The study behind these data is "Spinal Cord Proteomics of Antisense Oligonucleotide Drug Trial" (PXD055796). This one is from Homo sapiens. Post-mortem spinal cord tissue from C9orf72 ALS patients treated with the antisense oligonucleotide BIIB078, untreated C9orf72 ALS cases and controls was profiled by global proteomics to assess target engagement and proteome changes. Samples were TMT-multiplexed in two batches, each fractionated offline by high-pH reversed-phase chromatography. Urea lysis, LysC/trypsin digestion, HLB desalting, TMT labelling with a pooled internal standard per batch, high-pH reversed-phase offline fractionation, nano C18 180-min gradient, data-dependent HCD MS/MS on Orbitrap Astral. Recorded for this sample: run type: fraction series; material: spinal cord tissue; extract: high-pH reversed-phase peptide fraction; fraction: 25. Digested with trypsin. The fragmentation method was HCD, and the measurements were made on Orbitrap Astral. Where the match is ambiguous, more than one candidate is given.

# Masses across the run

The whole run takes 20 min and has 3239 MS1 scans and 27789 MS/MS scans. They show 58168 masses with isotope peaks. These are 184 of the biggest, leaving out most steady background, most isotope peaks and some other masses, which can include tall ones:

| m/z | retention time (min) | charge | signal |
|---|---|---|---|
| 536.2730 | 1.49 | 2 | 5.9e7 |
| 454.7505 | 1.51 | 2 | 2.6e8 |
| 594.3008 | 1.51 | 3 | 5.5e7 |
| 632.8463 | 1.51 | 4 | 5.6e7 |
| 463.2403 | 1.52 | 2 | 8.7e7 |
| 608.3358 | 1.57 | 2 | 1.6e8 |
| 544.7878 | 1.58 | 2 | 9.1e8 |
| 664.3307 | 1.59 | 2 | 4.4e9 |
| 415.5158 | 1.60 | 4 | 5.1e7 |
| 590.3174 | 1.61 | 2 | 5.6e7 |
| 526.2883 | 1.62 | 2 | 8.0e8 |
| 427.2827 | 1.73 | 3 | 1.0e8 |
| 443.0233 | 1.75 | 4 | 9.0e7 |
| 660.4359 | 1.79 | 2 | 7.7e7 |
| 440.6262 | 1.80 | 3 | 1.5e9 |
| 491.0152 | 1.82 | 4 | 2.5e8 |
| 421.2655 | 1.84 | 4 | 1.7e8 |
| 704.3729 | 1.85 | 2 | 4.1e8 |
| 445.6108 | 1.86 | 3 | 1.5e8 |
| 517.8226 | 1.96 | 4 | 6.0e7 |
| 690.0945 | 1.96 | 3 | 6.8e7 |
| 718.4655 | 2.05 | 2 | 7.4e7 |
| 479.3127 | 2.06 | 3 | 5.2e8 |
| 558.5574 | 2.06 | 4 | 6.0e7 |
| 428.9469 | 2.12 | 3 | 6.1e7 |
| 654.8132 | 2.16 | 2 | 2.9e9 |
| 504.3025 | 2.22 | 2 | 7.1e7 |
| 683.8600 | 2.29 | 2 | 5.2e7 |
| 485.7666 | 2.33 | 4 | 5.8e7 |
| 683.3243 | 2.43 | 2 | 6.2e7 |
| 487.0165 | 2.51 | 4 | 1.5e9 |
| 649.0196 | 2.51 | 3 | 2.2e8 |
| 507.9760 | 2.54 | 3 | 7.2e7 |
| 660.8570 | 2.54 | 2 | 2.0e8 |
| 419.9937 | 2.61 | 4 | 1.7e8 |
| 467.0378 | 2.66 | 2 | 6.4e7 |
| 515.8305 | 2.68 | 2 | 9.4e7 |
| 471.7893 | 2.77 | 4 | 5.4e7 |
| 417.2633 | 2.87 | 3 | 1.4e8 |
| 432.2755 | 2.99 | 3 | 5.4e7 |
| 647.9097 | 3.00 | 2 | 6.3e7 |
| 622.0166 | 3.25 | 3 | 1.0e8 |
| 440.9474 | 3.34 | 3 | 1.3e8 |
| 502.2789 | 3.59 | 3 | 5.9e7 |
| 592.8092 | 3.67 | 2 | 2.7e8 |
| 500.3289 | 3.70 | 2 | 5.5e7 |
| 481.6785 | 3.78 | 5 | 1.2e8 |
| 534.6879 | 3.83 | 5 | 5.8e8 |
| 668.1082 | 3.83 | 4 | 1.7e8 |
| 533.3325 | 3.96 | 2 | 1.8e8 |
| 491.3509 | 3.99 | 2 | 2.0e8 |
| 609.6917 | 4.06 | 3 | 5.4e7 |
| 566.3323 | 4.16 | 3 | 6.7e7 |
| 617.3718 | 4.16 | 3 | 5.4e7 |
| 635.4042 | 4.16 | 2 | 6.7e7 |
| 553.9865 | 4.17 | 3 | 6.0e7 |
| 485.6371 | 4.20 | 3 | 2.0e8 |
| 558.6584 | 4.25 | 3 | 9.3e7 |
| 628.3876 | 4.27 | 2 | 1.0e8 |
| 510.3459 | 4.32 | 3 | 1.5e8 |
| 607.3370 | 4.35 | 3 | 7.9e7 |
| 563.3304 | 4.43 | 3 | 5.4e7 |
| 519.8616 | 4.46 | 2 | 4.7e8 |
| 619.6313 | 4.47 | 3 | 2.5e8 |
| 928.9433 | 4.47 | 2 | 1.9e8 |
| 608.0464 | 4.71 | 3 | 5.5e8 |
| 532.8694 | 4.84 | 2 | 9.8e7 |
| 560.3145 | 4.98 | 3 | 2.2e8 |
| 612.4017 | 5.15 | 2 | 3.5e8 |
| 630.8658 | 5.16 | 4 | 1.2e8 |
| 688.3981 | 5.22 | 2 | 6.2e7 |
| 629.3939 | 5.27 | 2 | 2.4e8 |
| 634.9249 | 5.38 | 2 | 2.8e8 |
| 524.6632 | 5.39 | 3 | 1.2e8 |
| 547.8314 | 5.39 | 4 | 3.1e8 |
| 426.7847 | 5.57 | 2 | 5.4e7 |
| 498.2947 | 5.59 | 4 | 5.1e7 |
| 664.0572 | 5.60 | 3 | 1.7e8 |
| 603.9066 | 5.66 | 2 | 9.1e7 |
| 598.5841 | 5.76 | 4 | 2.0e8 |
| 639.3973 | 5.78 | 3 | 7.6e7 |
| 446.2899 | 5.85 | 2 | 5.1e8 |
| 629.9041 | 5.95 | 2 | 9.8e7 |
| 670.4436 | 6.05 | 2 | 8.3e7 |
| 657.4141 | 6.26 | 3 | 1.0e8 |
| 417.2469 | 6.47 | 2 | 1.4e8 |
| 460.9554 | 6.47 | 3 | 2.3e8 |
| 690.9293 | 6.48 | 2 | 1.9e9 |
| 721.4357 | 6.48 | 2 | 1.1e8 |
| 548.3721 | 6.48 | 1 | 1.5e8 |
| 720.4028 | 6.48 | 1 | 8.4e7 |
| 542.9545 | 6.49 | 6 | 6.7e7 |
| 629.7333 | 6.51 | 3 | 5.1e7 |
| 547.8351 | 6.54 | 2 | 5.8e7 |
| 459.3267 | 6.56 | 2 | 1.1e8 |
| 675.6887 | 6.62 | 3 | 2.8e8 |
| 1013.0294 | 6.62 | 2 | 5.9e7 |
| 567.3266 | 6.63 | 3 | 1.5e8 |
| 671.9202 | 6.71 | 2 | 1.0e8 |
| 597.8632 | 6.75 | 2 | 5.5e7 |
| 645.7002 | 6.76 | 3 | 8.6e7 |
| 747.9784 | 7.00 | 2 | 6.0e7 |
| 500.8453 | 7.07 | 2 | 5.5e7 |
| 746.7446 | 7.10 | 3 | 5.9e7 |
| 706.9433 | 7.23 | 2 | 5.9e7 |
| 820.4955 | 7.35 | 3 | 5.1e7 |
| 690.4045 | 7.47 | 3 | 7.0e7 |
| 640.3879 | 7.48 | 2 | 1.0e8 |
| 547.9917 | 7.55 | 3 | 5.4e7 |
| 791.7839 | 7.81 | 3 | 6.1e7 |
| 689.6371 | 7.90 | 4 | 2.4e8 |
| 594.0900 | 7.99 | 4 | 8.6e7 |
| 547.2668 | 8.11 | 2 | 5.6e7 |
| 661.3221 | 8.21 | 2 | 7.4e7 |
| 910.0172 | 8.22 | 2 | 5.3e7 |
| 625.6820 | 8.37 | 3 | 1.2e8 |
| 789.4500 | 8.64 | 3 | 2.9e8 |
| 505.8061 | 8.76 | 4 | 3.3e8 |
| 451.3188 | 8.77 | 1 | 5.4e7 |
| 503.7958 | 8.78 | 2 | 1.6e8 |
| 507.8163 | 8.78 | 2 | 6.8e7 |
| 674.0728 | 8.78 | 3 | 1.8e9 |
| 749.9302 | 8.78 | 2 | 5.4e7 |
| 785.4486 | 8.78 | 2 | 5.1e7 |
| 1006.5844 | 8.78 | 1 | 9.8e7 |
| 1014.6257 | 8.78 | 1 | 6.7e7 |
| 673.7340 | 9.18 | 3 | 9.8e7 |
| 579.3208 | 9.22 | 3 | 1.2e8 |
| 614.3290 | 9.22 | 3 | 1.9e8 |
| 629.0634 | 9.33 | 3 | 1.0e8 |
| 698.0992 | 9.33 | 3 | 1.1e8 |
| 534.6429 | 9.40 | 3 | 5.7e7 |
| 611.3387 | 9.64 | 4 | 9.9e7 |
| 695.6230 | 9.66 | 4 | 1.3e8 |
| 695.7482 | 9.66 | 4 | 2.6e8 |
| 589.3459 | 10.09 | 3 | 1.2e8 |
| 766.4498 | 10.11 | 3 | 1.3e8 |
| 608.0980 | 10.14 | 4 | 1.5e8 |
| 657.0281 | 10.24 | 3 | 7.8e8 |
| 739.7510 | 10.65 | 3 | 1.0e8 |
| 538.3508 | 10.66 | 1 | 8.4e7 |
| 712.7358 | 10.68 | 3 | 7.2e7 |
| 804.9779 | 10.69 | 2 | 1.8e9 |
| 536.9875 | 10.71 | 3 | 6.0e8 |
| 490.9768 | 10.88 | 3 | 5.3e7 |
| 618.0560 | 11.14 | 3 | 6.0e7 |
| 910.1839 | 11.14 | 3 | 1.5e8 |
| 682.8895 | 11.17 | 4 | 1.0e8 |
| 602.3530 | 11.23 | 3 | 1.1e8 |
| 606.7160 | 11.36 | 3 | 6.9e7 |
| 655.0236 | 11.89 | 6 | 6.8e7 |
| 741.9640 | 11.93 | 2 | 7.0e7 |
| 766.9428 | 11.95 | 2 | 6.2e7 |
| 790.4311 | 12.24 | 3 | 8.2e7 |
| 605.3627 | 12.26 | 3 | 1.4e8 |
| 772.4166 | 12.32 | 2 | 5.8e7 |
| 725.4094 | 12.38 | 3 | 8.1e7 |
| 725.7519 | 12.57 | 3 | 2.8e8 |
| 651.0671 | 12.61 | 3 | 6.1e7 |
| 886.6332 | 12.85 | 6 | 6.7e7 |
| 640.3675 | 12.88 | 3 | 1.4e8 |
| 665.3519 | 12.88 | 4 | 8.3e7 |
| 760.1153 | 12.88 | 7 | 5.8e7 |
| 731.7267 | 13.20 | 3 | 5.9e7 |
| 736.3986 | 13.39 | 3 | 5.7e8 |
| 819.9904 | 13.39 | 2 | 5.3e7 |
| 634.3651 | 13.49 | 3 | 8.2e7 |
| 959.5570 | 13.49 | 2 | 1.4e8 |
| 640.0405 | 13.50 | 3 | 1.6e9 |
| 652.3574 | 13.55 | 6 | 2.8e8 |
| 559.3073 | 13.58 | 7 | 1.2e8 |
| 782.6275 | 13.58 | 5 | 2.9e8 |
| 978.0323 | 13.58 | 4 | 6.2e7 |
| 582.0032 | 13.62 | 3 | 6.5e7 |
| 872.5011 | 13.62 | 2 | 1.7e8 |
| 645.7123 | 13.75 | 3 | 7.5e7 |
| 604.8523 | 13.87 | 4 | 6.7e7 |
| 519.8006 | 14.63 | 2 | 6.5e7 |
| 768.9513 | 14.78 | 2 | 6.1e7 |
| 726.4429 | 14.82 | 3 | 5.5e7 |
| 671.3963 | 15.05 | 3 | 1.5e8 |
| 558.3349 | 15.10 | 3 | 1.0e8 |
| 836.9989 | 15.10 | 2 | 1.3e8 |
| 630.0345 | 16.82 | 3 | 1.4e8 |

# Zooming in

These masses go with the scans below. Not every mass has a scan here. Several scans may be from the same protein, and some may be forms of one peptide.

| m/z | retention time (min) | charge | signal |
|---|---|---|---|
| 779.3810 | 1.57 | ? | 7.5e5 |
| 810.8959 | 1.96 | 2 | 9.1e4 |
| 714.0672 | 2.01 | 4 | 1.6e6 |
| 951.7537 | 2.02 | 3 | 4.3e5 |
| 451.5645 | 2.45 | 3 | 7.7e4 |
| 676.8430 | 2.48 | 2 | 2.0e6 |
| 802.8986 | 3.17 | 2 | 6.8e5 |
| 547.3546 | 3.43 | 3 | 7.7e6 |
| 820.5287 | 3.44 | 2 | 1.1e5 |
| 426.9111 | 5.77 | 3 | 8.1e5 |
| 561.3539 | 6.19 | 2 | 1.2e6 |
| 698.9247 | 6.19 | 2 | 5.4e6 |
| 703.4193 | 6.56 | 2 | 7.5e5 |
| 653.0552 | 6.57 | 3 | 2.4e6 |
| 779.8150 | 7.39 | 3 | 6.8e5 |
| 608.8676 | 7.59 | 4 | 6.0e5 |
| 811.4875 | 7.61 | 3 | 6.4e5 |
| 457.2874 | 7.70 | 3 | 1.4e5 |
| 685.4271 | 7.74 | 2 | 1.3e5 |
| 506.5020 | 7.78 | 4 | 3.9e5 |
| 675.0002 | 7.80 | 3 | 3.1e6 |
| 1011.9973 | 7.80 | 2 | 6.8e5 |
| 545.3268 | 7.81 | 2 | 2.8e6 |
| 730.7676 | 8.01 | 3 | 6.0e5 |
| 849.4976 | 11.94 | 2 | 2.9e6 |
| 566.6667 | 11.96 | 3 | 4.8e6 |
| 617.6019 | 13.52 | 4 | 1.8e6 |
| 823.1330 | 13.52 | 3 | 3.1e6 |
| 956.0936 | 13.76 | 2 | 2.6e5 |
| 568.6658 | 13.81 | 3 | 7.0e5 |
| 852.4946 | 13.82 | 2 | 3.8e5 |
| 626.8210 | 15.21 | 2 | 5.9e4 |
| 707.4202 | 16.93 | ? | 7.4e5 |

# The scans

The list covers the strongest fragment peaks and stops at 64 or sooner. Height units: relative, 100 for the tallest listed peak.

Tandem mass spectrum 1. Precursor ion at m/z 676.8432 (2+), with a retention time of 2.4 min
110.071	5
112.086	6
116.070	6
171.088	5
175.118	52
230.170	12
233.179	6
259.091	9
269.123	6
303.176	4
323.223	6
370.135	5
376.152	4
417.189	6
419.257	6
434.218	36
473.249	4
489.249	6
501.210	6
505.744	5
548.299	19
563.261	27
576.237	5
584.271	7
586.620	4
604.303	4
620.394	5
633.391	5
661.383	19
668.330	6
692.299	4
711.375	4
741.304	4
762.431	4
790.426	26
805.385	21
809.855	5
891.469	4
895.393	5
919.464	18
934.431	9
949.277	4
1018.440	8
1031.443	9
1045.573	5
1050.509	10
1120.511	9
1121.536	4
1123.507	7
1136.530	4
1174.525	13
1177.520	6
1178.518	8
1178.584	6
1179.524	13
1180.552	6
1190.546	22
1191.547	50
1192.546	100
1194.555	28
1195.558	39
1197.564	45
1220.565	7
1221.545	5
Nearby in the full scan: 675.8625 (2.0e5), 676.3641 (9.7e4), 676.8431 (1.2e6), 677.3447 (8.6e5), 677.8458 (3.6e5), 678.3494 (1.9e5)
Fragment annotation: y1 +R (175.118), y2 +Q (303.176), y3 +M (434.218), y4 +E (563.261), y5 +E (692.299), y6 +L (805.385), y7 +E (934.431), b1 +(tmtpro)-N (419.257), b2 +E (548.299), b3 +L (661.383), b4 +E (790.426), b5 +E (919.464), b6 +M (1050.509), y3-17 (417.189), a3 (633.391), a4 (762.431), a5 (891.469), parent-17^2 (668.330), imm R-17 (112.086)
Assignment: (tmtpro)-NELEEMQR - 99%

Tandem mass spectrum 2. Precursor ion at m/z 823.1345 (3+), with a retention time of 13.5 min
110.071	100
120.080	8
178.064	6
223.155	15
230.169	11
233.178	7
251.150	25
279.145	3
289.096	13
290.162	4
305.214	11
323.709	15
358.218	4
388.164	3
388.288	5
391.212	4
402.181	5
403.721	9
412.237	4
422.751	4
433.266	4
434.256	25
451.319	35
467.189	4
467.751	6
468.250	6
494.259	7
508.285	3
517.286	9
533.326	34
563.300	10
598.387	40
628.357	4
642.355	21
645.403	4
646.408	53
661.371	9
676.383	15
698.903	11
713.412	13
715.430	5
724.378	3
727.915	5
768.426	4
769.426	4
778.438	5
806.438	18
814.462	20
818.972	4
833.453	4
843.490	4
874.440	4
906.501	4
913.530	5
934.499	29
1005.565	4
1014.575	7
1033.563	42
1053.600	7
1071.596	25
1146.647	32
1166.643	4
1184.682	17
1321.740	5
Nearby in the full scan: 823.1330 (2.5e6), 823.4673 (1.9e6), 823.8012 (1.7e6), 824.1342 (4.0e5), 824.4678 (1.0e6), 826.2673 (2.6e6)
Fragment annotation: y1 +K(tmtpro) (451.319), y2 +F (598.387), y3 +D (713.412), y4 +T (814.462), y5 +V (913.530), y6 +T (1014.575), y7 +G (1071.596), y8 +L (1184.682), y9 +H (1321.740), y9^2 (661.371), b1 +(tmtpro)-E (434.256), b2 +V (533.326), b3 +I (646.408), b4 +C(cam) (806.438), b5 +Q (934.499), b6 +V (1033.563), b7 +L (1146.647), b8^2 +H (642.355), b9^2 +L (698.903), b11-17^2 (769.426), a4 (778.438), a5 (906.501), a6 (1005.565), internal-LH-28 (223.155), internal-LH (251.150), internal-C(cam)Q (289.096), internal-C(cam)QV (388.164), internal-IC(cam)Q (402.181), imm H (110.071), imm F (120.080), tag ion (305.214)
Assignment: (tmtpro)-EVIC(cam)QVLHLGTVTDFK(tmtpro) - 99%

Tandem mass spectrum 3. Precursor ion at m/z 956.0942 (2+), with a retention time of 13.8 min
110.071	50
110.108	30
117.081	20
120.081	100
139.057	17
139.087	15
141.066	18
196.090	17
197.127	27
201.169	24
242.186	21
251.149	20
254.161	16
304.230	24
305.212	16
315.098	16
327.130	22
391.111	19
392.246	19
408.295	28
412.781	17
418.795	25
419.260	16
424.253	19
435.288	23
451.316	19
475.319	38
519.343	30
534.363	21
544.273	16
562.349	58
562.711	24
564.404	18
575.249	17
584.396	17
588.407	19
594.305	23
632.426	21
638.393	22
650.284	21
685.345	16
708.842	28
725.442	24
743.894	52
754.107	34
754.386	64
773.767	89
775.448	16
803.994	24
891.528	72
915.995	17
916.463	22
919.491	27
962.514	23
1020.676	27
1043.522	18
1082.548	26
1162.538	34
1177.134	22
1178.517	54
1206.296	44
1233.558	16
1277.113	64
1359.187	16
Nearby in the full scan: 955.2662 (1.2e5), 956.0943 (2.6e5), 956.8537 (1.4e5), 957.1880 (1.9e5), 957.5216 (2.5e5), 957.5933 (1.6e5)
Fragment annotation: no ion series assigned
Assignment: unidentified

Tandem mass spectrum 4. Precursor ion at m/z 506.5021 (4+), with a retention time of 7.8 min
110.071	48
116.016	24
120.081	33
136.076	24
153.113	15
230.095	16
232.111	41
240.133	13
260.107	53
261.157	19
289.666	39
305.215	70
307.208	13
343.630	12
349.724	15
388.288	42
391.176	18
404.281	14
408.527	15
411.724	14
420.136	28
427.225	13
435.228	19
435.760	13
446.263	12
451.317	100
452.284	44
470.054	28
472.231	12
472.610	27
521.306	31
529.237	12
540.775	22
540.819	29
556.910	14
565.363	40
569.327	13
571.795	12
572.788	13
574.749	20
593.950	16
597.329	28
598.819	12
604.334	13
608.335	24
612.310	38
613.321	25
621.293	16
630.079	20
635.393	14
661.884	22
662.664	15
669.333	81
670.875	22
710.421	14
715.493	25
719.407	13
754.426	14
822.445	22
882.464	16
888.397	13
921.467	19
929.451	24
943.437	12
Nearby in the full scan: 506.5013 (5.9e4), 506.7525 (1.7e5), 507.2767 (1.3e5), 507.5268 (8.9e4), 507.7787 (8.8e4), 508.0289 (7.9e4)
Fragment annotation: y1 +K(tmtpro) (451.317), y2 +N (565.363), y4 +PC(cam) (822.445), y4^2 (411.724), y7^2 +C(cam)VC(cam) (621.293), b1 +(tmtpro)-F (452.284), b2 +C(cam) (612.310), b3 +G (669.333), internal-C(cam)VC(cam) (420.136), imm F (120.081), tag ion (305.215)
Assignment: (tmtpro)-FC(cam)GLC(cam)VC(cam)PC(cam)NK(tmtpro) - 99%

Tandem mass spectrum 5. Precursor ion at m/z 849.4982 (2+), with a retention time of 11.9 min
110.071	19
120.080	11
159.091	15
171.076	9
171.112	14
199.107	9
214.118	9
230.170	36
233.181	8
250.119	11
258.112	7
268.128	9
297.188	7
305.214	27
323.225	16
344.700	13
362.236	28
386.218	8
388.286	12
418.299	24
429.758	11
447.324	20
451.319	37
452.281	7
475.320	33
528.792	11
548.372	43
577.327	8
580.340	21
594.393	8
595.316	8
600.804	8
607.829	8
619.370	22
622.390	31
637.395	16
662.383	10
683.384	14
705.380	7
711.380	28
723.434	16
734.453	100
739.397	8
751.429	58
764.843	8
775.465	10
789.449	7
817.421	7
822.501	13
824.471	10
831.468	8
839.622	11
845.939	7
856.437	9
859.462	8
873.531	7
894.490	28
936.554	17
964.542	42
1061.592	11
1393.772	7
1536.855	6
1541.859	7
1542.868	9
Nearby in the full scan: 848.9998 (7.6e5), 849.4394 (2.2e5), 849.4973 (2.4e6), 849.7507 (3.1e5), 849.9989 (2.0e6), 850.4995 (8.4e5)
Fragment annotation: y1 +K(tmtpro) (451.319), y2 +W (637.395), y3 +P (734.453), b1 +(tmtpro)-G (362.236), b2 +L (475.320), b3 +F (622.390), b4 +E (751.429), b6 +VN (964.542), b7 +P (1061.592), y4-17 (831.468), a2 (447.324), a3 (594.393), a4 (723.434), imm F (120.080), imm W (159.091), tag ion (305.214)
Assignment: (tmtpro)-GLFEVNPWK(tmtpro) - 99%

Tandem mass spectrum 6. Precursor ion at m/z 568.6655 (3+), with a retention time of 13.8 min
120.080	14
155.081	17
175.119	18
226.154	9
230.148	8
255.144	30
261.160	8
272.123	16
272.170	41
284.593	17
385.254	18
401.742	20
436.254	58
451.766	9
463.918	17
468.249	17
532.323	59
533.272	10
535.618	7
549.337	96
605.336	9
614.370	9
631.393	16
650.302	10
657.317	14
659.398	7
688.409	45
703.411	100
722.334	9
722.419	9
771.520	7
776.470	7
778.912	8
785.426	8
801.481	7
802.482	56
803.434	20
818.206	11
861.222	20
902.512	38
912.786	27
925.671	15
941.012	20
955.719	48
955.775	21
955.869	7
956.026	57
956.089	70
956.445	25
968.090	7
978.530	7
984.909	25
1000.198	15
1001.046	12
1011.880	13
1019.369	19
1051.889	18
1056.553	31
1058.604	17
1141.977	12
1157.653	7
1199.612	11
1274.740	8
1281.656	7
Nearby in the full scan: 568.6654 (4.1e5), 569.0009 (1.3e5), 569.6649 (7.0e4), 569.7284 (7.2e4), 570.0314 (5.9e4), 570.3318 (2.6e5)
Fragment annotation: y1 +R (175.119), y2 +P (272.170), y3 +L (385.254), y4 +F (532.323), y5 +V (631.393), y6 +G (688.409), y7 +D (803.434), y8 +V (902.512), y8^2 (451.766), y10 +GV (1058.604), b1 +(tmtpro)-M (436.254), b2 +I (549.337), b4 +PG (703.411), b5 +V (802.482), y2-17 (255.144), y5-17 (614.370), y7-18 (785.426), internal-PG (155.081), internal-FL (261.160), internal-VDG (272.123), imm F (120.080)
Assignment: (tmtpro)-MIPGVVDGVFLPR - 99%

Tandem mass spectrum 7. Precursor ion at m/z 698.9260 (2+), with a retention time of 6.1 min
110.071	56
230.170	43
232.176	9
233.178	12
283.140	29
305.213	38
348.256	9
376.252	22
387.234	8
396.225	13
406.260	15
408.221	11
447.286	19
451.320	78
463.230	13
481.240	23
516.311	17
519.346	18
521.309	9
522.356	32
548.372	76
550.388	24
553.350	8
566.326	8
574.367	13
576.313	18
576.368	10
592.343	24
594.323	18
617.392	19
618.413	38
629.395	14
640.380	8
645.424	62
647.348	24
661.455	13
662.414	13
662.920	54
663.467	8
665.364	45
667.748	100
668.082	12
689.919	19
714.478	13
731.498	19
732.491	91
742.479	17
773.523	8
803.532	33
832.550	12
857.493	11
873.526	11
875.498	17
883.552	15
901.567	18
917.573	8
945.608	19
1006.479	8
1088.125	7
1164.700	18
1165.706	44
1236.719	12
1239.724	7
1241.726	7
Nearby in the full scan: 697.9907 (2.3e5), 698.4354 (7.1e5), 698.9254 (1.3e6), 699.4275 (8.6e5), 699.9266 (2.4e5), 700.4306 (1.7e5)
Fragment annotation: y1 +K(tmtpro) (451.320), y4 +PAL (732.491), y5 +A (803.532), y7 +AA (945.608), b3 +(tmtpro)-M(ox)AA (594.323), b4 +A (665.364), y3-17 (618.413), b3-18 (576.313), b4-18 (647.348), a3 (566.326), parent-18^2 (689.919), tag ion (305.213)
Assignment: (tmtpro)-M(ox)AAAPALK(tmtpro) - 80%; (tmtpro)-M(ox)AAAPLAK(tmtpro) - 15%
These differ by one swap of neighbours.

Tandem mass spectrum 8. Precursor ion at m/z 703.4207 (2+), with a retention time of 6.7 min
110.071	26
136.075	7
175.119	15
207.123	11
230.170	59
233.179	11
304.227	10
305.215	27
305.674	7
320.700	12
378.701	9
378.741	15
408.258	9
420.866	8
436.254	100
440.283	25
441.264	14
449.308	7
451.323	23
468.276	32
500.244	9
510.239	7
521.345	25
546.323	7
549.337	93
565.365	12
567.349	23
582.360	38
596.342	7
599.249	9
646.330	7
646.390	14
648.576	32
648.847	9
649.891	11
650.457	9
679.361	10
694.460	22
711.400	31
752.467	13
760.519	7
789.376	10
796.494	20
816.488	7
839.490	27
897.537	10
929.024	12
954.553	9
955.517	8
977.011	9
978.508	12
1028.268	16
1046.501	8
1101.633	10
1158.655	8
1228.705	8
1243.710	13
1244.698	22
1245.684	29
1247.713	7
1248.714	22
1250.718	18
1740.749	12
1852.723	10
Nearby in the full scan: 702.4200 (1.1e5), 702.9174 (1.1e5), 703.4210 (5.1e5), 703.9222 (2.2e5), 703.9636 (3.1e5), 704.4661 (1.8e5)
Fragment annotation: y1 +K(tmtpro) (451.323), y2 +M (582.360), y4 +GL (752.467), y5 +S (839.490), b1 +(tmtpro)-Y (468.276), b2 +V (567.349), b4 +SG (711.400), b6 +LM (955.517), b2-18 (549.337), a1 (440.283), imm Y (136.075), tag ion (305.215)
Assignment: (tmtpro)-YVSGLMK(tmtpro) - 99%

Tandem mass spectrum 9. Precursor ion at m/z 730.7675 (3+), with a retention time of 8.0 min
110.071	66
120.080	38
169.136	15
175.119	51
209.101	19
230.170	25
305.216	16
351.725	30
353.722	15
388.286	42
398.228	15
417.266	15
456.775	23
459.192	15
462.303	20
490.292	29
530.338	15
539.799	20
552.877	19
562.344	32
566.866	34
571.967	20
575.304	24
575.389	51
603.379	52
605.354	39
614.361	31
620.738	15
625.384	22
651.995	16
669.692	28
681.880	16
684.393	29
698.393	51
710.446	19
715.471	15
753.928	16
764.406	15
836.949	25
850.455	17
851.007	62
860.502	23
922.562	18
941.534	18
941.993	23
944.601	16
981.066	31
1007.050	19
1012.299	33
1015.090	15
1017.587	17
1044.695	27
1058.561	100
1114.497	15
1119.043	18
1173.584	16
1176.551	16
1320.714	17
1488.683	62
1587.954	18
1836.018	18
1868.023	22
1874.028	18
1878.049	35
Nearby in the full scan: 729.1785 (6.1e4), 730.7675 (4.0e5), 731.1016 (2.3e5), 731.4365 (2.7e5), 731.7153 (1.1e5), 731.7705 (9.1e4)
Fragment annotation: y1 +R (175.119), y6 (614.361), y10 (1058.561), y13^2 +LPK(tmtpro) (851.007), b2 +(tmtpro)-GQ (490.292), b3 +L (603.379), b5^2 +PK(tmtpro) (566.866), b12^2 (922.562), a2 (462.303), a3 (575.389), imm F (120.080), tag ion (305.216)
Assignment: (tmtpro)-GQLPK(tmtpro)PFAEGPLATR - 90%

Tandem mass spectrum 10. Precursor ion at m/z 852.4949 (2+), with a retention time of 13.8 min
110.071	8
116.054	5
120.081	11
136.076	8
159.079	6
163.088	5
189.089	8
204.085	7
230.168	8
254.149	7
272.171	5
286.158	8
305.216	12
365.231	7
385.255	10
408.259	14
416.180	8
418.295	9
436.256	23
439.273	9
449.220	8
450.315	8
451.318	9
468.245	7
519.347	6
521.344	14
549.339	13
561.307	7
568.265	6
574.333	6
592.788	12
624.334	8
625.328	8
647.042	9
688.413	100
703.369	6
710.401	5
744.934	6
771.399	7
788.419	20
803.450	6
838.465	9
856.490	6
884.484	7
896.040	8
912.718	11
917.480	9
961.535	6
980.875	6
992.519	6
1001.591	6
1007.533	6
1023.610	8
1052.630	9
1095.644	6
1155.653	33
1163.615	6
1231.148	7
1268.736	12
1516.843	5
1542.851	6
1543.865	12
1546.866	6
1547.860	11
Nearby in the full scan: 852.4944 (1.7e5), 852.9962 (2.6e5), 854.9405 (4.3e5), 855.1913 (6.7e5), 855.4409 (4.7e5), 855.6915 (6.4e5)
Same neutral mass as scan 6, at another charge and at about the same time. The peaks in common include scan 6's b1, b2, y2, y3, y6 and y7.
Fragment annotation: y2 +PR (272.171), y3 +L (385.255), y6 +GVF (688.413), y7 +D (803.450), y9 +VV (1001.591), y11 +PG (1155.653), y12 +I (1268.736), b1 +(tmtpro)-M (436.256), b2 +I (549.339), a1 (408.259), a2 (521.344), internal-PGV (254.149), internal-PGVVD (468.245), imm F (120.081), tag ion (305.216)
Assignment: (tmtpro)-MIPGVVDGVFLPR - 99%

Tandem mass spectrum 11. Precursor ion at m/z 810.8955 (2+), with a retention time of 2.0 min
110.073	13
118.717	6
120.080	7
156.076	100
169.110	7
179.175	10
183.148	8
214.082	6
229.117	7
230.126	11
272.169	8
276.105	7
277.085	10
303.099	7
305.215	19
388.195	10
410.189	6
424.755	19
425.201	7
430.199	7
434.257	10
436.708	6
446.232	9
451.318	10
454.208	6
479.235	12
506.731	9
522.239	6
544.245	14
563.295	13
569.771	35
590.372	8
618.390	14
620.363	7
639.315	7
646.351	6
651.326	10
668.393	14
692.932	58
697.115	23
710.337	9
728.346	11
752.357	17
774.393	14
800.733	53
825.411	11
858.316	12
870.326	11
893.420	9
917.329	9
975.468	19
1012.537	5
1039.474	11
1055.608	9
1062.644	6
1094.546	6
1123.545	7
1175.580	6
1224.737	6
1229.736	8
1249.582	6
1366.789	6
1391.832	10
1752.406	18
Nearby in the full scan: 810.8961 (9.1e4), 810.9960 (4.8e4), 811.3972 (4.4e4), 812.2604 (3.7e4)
Fragment annotation: y1 +H (156.076), b1 +(tmtpro)-E (434.257), b2 +E (563.295), b3 +M(ox) (710.337), b6 +QSN (1039.474), y10-64 (1123.545), b4-64 (774.393), b6-64 (975.468), b8-18 (1249.582), imm H (110.073), tag ion (305.215)
Assignment: (tmtpro)-EEM(ox)QSNVEVVH - 99%

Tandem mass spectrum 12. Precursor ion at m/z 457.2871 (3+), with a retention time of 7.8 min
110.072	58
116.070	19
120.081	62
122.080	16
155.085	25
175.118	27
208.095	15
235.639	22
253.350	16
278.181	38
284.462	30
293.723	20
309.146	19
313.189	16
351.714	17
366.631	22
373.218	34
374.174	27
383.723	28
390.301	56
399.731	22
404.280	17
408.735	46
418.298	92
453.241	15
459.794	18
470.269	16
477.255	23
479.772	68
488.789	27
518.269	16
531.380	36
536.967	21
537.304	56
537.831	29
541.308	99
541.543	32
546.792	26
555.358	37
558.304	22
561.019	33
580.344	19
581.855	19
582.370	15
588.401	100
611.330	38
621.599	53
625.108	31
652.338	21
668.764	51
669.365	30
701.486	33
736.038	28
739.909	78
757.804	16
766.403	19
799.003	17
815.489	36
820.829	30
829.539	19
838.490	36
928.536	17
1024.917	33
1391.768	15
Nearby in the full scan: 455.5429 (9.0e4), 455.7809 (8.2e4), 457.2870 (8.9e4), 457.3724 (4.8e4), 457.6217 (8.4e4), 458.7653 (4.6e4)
Fragment annotation: y1 +R (175.118), y3 +PT (373.218), y4 +P (470.269), y4^2 (235.639), y5 +A (541.308), y6 +Q (669.365), b1 +(tmtpro)-L (418.298), b2 +L (531.380), b3 +G (588.401), b4 +L (701.486), b5 +Q (829.539), y4-17 (453.241), y6-17 (652.338), a1 (390.301)
Assignment: (tmtpro)-LLGLQAPPTR - 99%

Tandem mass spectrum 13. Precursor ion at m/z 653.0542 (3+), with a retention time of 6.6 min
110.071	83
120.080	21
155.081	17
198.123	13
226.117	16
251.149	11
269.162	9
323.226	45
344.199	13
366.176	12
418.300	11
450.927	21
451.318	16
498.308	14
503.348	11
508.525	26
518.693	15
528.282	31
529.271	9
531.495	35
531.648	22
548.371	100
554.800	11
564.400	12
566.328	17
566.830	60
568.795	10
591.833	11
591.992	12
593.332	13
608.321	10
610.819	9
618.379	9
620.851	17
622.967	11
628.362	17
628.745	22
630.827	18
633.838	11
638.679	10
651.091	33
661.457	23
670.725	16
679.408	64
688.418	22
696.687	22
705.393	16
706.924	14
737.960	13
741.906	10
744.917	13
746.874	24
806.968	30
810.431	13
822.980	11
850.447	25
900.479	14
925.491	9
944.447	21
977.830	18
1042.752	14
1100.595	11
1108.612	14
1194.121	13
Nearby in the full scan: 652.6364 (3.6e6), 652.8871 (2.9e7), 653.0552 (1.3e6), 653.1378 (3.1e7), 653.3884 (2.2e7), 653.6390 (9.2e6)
Fragment annotation: y1 +K(tmtpro) (451.318), y2 +P (548.371), y3 +L (661.457), b4 (679.408), b12^2 (705.393), b13-18^2 (744.917), internal-PGA (226.117), imm H (110.071), imm F (120.080)
Assignment: (tmtpro)-AFGVPGAAPSHLPK(tmtpro) - 90%

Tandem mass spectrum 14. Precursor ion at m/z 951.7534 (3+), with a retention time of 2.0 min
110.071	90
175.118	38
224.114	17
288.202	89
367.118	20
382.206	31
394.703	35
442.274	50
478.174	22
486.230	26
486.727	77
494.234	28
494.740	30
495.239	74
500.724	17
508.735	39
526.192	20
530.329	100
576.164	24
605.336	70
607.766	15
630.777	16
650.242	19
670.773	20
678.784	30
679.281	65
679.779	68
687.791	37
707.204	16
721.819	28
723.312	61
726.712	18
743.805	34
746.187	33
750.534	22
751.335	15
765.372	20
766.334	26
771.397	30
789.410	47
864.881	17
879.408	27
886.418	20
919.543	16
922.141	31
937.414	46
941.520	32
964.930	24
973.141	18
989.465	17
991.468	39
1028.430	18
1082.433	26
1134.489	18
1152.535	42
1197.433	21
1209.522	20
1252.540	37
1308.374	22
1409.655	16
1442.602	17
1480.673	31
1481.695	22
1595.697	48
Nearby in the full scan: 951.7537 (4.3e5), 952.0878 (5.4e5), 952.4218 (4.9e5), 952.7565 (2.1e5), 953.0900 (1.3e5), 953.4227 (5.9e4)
Fragment annotation: y1 +R (175.118), y2 +L (288.202), y4 +LE (530.329), y7 +GSD (789.410), y9 +SD (991.468), y11 +TC(cam) (1252.540), b1 +(tmtpro)-H (442.274), b2 +Y (605.336), b3 +C(cam) (765.372), b4 +N (879.408), b5^2 +H (508.735), b8^2 +NED (687.791), b9^2 +A (723.312), y7-18 (771.397), y8-18 (886.418), b8-18^2 (678.784), b8-17^2 (679.281), imm H (110.071), b8-17^2 isotope (679.779)
Assignment: (tmtpro)-HYC(cam)NHNEDAGVTC(cam)SDGSDLELR - 99%

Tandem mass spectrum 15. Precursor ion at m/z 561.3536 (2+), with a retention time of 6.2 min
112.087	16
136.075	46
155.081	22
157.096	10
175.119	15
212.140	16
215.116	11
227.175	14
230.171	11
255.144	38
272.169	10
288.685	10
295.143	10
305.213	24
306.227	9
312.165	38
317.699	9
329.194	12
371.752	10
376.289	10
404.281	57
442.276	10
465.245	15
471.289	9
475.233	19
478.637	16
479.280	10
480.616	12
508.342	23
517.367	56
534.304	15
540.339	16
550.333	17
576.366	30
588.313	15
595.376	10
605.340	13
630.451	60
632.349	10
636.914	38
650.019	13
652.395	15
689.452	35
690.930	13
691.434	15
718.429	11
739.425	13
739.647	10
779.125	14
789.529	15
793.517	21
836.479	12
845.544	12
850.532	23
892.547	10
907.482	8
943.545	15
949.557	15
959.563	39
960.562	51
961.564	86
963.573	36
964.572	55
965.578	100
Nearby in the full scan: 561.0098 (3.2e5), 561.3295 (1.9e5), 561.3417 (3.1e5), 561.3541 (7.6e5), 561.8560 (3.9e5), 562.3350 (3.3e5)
Fragment annotation: y1 +R (175.119), y2 +P (272.169), y3 +G (329.194), y5 +LY (605.340), y6 +L (718.429), b1 +(tmtpro)-V (404.281), b2 +L (517.367), b3 +L (630.451), b4 +Y (793.517), b5 +G (850.532), y2-17 (255.144), y3-17 (312.165), y4-17 (475.233), y5-17 (588.313), a1 (376.289), imm R-17 (112.087), imm Y (136.075), tag ion (305.213)
Assignment: (tmtpro)-VLLYGPR - 98%

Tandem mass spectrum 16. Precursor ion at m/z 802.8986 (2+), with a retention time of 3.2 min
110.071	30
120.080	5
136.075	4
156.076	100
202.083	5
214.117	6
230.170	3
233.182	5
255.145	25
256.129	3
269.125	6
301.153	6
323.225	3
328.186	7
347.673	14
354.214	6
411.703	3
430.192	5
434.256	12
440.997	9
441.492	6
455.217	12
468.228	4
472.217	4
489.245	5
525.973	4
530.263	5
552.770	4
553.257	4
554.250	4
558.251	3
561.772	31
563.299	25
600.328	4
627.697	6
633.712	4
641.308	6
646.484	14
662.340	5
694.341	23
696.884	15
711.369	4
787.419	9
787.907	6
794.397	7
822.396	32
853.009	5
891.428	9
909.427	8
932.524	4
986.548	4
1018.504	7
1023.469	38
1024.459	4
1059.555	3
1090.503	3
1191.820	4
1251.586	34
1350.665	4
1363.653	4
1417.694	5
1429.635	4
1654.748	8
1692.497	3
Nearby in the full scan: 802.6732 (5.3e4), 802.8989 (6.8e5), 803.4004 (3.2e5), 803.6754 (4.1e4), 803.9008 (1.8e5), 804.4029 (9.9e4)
Compared with scan 11, this peptide measures about 15.99 Da lighter. Recurring here: scan 11's b1, b2 and y1. Shifted by that mass: that scan's b3 to 694.341, b6 to 1023.469.
Fragment annotation: y1 +H (156.076), y2 +V (255.145), y3 +V (354.214), b1 +(tmtpro)-E (434.256), b2 +E (563.299), b3 +M (694.341), b4 +Q (822.396), b5 +S (909.427), b6 +N (1023.469), b8 +VE (1251.586), b9 +V (1350.665), b5-18 (891.428), a4 (794.397), internal-SN (202.083), internal-NV (214.117), internal-VEV (328.186), internal-SNVE (430.192), imm H (110.071)
Assignment: (tmtpro)-EEMQSNVEVVH - 99%

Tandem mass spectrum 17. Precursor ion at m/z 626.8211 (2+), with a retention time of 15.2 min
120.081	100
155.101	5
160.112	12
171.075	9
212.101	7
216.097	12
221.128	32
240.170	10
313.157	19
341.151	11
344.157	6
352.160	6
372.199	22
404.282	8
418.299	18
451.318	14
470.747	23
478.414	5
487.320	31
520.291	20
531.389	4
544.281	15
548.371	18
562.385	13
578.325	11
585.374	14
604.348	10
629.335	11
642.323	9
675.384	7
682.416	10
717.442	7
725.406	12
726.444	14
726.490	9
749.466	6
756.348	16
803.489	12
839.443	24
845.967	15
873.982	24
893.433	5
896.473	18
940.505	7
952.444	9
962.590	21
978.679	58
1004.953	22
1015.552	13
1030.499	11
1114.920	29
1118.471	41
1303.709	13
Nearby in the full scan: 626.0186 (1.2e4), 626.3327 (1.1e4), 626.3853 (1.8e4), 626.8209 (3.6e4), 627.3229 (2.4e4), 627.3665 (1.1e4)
Fragment annotation: y2 +FF (313.157), b1 +(tmtpro)-L (418.299), b2 +C(cam) (578.325), b3 +F (725.406), b4 +N (839.443), b5 +T (940.505), imm F (120.081)
Assignment: (tmtpro)-LC(cam)FNTFF - 40%

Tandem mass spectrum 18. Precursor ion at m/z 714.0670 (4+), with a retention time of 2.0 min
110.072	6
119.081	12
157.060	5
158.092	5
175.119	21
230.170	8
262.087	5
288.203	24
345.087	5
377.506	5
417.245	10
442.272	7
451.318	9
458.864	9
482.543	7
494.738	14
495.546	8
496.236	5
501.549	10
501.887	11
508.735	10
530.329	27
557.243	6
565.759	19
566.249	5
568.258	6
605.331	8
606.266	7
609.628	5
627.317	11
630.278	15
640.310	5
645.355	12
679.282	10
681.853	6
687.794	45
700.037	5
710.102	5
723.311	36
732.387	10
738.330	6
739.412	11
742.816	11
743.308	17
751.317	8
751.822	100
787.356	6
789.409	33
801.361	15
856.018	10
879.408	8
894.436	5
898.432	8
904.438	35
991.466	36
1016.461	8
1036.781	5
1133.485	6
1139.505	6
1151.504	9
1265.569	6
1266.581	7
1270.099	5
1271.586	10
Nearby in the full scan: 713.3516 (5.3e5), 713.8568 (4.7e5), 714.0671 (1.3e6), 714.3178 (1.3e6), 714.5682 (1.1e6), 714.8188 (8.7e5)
Same neutral mass as scan 14, in a different charge state and at about the same time. The peaks in common include scan 14's b5^2, b8^2, b9^2, y1, y2, y4, y7 and y9.
Fragment annotation: y1 +R (175.119), y2 +L (288.203), y3 +E (417.245), y4 +L (530.329), y5 +D (645.355), y6 +S (732.387), y7 +G (789.409), y8 +D (904.438), y9 +S (991.466), y9^2 (496.236), y10 +C(cam) (1151.504), b1 +(tmtpro)-H (442.272), b2 +Y (605.331), b4 +C(cam)N (879.408), b5 +H (1016.461), b5^2 (508.735), b6^2 +N (565.759), b6^3 (377.506), b7^2 +E (630.278), b8^2 +D (687.794), b8^3 (458.864), b9^2 +A (723.311), b9^3 (482.543), b10^2 +G (751.822), b10^3 (501.549), b11^2 +V (801.361), b12^3 +T (568.258), b20^3 (856.018), y1-17 (158.092), y10-18 (1133.485), b6-17^2 (557.243), b8-17^2 (679.282), b10-18^2 (742.816), b10-17^2 (743.308), internal-TC(cam) (262.087), imm H (110.072), b10^3 isotope (501.887)
Assignment: (tmtpro)-HYC(cam)NHNEDAGVTC(cam)SDGSDLELR - 99%

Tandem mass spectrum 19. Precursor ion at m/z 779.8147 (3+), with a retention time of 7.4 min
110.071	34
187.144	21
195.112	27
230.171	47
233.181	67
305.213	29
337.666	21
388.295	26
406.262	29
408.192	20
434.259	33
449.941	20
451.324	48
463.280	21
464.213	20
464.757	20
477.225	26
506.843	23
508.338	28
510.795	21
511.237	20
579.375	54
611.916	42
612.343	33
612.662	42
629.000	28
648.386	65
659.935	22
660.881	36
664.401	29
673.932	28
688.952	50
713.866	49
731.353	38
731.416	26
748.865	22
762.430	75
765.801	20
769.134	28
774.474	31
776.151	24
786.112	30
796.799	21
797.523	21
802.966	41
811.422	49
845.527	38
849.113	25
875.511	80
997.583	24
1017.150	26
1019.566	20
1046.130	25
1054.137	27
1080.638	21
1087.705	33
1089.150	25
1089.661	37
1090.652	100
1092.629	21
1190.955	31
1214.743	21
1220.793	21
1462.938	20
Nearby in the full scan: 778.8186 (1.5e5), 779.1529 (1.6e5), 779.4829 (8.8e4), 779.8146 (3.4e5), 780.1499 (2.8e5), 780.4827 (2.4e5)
Fragment annotation: y1 +K(tmtpro) (451.324), y2 +G (508.338), y3 +A (579.375), y7^2 (659.935), y9 +SG (1462.938), y11^2 +NI (845.527), b1 +(tmtpro)-E (434.259), b3 +TL (648.386), b4 +N (762.430), b5 +I (875.511), b7 +SG (1019.566), a1 (406.262), tag ion (305.213)
Assignment: (tmtpro)-ETLNISGPPLK(tmtpro)AGK(tmtpro) - 99%

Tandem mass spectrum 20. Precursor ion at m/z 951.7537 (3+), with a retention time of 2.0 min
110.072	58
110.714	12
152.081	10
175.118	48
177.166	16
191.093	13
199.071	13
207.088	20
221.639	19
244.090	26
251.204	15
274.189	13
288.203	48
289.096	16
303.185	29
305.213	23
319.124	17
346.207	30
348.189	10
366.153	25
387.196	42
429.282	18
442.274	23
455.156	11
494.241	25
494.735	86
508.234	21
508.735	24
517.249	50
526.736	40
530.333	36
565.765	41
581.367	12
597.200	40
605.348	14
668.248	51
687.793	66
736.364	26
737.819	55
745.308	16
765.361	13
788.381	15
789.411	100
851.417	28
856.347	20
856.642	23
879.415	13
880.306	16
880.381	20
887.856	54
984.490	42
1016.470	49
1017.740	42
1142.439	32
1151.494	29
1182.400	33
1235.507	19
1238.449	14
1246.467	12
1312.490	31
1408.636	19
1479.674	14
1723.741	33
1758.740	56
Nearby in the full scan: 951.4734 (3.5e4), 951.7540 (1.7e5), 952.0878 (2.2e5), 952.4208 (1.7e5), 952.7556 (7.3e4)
The same neutral mass as scan 18, in a different charge state and at about the same time. The peaks in common include scan 18's b5^2, b6^2, b8^2, y1, y2, y4, y7 and y10.
Fragment annotation: y1 +R (175.118), y2 +L (288.203), y4 +LE (530.333), y7 +GSD (789.411), y10 +C(cam)SD (1151.494), y13 +GVT (1408.636), y14 +A (1479.674), y16 +ED (1723.741), b1 +(tmtpro)-H (442.274), b1^2 (221.639), b2 +Y (605.348), b3 +C(cam) (765.361), b4 +N (879.415), b5 +H (1016.470), b5^2 (508.735), b6^2 +N (565.765), b8^2 +ED (687.793), y11-17 (1235.507), a4 (851.417), internal-NHN (366.153), imm H (110.072), tag ion (305.213)
Assignment: (tmtpro)-HYC(cam)NHNEDAGVTC(cam)SDGSDLELR - 99%

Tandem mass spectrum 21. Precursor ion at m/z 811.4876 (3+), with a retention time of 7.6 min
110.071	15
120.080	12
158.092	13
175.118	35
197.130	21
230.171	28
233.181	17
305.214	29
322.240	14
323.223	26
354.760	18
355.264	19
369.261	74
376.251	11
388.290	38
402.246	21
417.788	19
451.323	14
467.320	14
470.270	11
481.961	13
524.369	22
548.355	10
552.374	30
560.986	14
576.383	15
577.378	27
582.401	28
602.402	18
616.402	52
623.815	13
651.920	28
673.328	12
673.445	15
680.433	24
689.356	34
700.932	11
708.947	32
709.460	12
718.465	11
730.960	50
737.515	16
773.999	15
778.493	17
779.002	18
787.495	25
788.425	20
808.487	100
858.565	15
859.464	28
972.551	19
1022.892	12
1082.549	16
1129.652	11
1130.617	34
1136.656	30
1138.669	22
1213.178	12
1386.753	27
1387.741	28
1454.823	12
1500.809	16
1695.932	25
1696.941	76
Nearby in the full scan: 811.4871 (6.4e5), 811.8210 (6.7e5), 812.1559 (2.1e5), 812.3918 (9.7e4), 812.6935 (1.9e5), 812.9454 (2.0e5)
Fragment annotation: y1 +R (175.118), y4 +GGL (402.246), y7 +GTE (689.356), y8 +V (788.425), y9 +A (859.464), y10 +L (972.551), y12 +GT (1130.617), y18 (1695.932), b1 +(tmtpro)-K(tmtpro) (737.515), b1^2 (369.261), b2^2 +P (417.788), b3^2 +V (467.320), b5^2 +LG (552.374), b6^2 +Q (616.402), b7^2 +A (651.920), b8^2 +G (680.433), b9^2 +T (730.960), b10^2 +L (787.495), y1-17 (158.092), b10-18^2 (778.493), internal-PV (197.130), tag ion (305.214), b10-18^2 isotope (779.002)
Assignment: (tmtpro)-K(tmtpro)PVLGQAGTLAVGTEGGLR - 99%

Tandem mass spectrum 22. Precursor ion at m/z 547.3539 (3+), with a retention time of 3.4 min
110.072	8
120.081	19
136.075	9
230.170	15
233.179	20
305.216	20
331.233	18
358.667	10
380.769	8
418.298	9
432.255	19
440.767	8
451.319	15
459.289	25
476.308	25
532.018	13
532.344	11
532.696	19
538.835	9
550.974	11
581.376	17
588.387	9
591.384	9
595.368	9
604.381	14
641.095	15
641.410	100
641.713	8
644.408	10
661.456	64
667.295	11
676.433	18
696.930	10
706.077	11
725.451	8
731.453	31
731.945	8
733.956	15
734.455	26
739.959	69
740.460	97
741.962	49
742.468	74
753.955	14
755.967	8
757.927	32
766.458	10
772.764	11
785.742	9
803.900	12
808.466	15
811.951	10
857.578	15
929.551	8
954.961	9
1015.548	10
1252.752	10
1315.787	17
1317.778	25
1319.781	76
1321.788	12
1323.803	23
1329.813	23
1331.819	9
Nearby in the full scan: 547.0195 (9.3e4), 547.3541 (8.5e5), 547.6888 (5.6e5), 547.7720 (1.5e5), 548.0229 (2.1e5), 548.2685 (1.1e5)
Fragment annotation: y1 +K(tmtpro) (451.319), y3 +PL (661.456), y3^2 (331.233), y4^2 +V (380.769), y5 +P (857.578), y8^2 +PAR (591.384), b2 +(tmtpro)-PG (459.289), b6^2 (440.767), b8^2 +VP (538.835), b9^2 +L (595.368), b5-17 (766.458), b6-17^2 (432.255), tag ion (305.216)
Assignment: (tmtpro)-PGPARPVPLK(tmtpro) - 99%

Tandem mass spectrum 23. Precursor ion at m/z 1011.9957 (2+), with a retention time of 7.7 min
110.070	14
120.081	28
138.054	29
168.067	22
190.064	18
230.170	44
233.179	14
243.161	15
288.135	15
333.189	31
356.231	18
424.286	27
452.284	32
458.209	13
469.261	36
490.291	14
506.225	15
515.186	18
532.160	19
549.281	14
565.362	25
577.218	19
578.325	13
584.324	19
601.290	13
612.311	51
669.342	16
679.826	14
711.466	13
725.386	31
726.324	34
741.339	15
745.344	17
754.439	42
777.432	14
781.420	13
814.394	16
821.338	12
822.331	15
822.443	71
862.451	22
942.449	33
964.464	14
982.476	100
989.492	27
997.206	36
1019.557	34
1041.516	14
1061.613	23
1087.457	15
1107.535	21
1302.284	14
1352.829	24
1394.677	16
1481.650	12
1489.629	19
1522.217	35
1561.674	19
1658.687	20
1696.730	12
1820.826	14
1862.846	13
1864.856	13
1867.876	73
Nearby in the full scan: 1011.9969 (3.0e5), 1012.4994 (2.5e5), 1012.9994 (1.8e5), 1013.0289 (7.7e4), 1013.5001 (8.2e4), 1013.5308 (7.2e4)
Same neutral mass as scan 4, in a different charge state and at about the same time. The peaks in common include scan 4's b1, b2, b3, y2 and y4.
Fragment annotation: y2 +NK(tmtpro) (565.362), y3 +C(cam) (725.386), y4 +P (822.443), y5 +C(cam) (982.476), b1 +(tmtpro)-F (452.284), b2 +C(cam) (612.311), b3 +G (669.342), b5 +LC(cam) (942.449), b6 +V (1041.516), a1 (424.286), a2 (584.324), internal-C(cam)PC(cam)N (532.160), imm F (120.081)
Assignment: (tmtpro)-FC(cam)GLC(cam)VC(cam)PC(cam)NK(tmtpro) - 99%

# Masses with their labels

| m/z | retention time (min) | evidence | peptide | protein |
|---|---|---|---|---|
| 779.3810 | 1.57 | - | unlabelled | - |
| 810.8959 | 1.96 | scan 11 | (tmtpro)-EEM(ox)QSNVEVVH | NDRG1 |
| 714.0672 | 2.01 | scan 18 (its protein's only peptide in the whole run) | (tmtpro)-HYC(cam)NHNEDAGVTC(cam)SDGSDLELR | CD163 (rests on one peptide) |
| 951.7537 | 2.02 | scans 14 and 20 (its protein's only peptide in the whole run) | (tmtpro)-HYC(cam)NHNEDAGVTC(cam)SDGSDLELR | CD163 (rests on one peptide) |
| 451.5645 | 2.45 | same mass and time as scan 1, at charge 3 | (tmtpro)-NELEEMQR | SNAP25 |
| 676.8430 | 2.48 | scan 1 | (tmtpro)-NELEEMQR | SNAP25 |
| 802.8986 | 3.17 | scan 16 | (tmtpro)-EEMQSNVEVVH | NDRG1 |
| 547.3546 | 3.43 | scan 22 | (tmtpro)-PGPARPVPLK(tmtpro) | ME3 |
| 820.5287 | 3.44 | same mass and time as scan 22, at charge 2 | (tmtpro)-PGPARPVPLK(tmtpro) | ME3 |
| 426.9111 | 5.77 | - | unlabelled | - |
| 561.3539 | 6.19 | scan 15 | (tmtpro)-VLLYGPR | USP14 |
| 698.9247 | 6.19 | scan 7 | (tmtpro)-M(ox)AAAPALK(tmtpro) (uncertain) | MAN2C1, if the peptide is right |
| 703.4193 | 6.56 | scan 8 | (tmtpro)-YVSGLMK(tmtpro) | APMAP |
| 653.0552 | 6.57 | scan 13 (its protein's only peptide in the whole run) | (tmtpro)-AFGVPGAAPSHLPK(tmtpro) | ASPRV1 (rests on one peptide) |
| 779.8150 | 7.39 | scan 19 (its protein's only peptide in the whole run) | (tmtpro)-ETLNISGPPLK(tmtpro)AGK(tmtpro) | LAP3 (rests on one peptide) |
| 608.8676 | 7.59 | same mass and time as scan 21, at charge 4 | (tmtpro)-K(tmtpro)PVLGQAGTLAVGTEGGLR | MAN2C1 |
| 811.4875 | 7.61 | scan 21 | (tmtpro)-K(tmtpro)PVLGQAGTLAVGTEGGLR | MAN2C1 |
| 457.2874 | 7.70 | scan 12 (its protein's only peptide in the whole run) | (tmtpro)-LLGLQAPPTR | EIF3A (rests on one peptide) |
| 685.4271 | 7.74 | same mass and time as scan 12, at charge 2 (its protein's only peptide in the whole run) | (tmtpro)-LLGLQAPPTR | EIF3A (rests on one peptide) |
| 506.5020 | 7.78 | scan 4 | (tmtpro)-FC(cam)GLC(cam)VC(cam)PC(cam)NK(tmtpro) | SNAP25 |
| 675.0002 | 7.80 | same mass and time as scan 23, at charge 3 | (tmtpro)-FC(cam)GLC(cam)VC(cam)PC(cam)NK(tmtpro) | SNAP25 |
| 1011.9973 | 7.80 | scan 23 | (tmtpro)-FC(cam)GLC(cam)VC(cam)PC(cam)NK(tmtpro) | SNAP25 |
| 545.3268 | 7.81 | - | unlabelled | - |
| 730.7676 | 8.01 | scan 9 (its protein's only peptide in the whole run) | (tmtpro)-GQLPK(tmtpro)PFAEGPLATR | ALG9 (rests on one peptide) |
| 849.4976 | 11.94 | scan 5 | (tmtpro)-GLFEVNPWK(tmtpro) | APMAP |
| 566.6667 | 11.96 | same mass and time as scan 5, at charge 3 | (tmtpro)-GLFEVNPWK(tmtpro) | APMAP |
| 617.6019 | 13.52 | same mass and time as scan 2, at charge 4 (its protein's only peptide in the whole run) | (tmtpro)-EVIC(cam)QVLHLGTVTDFK(tmtpro) | CD200 (rests on one peptide) |
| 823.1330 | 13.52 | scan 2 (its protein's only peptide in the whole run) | (tmtpro)-EVIC(cam)QVLHLGTVTDFK(tmtpro) | CD200 (rests on one peptide) |
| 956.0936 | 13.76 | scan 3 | unlabelled | - |
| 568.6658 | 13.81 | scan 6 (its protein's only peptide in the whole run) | (tmtpro)-MIPGVVDGVFLPR | CES2 (rests on one peptide) |
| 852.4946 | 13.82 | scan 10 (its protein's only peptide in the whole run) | (tmtpro)-MIPGVVDGVFLPR | CES2 (rests on one peptide) |
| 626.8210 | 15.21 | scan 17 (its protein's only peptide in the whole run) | (tmtpro)-LC(cam)FNTFF (only a guess) | NDRG4, if the peptide is right (rests on one peptide) |
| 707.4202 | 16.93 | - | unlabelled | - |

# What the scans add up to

- Scans 1, 4 and 23: 2 peptides of Synaptosomal-associated protein 25 (SNAP25, P60880). These scans cover residues 9-16 and 84-94 of its 206 residues.
- Scans 5 and 8: 2 peptides of Adipocyte plasma membrane-associated protein (APMAP, Q9HDC9). These scans cover residues 171-179 and 285-291 of its 416 residues.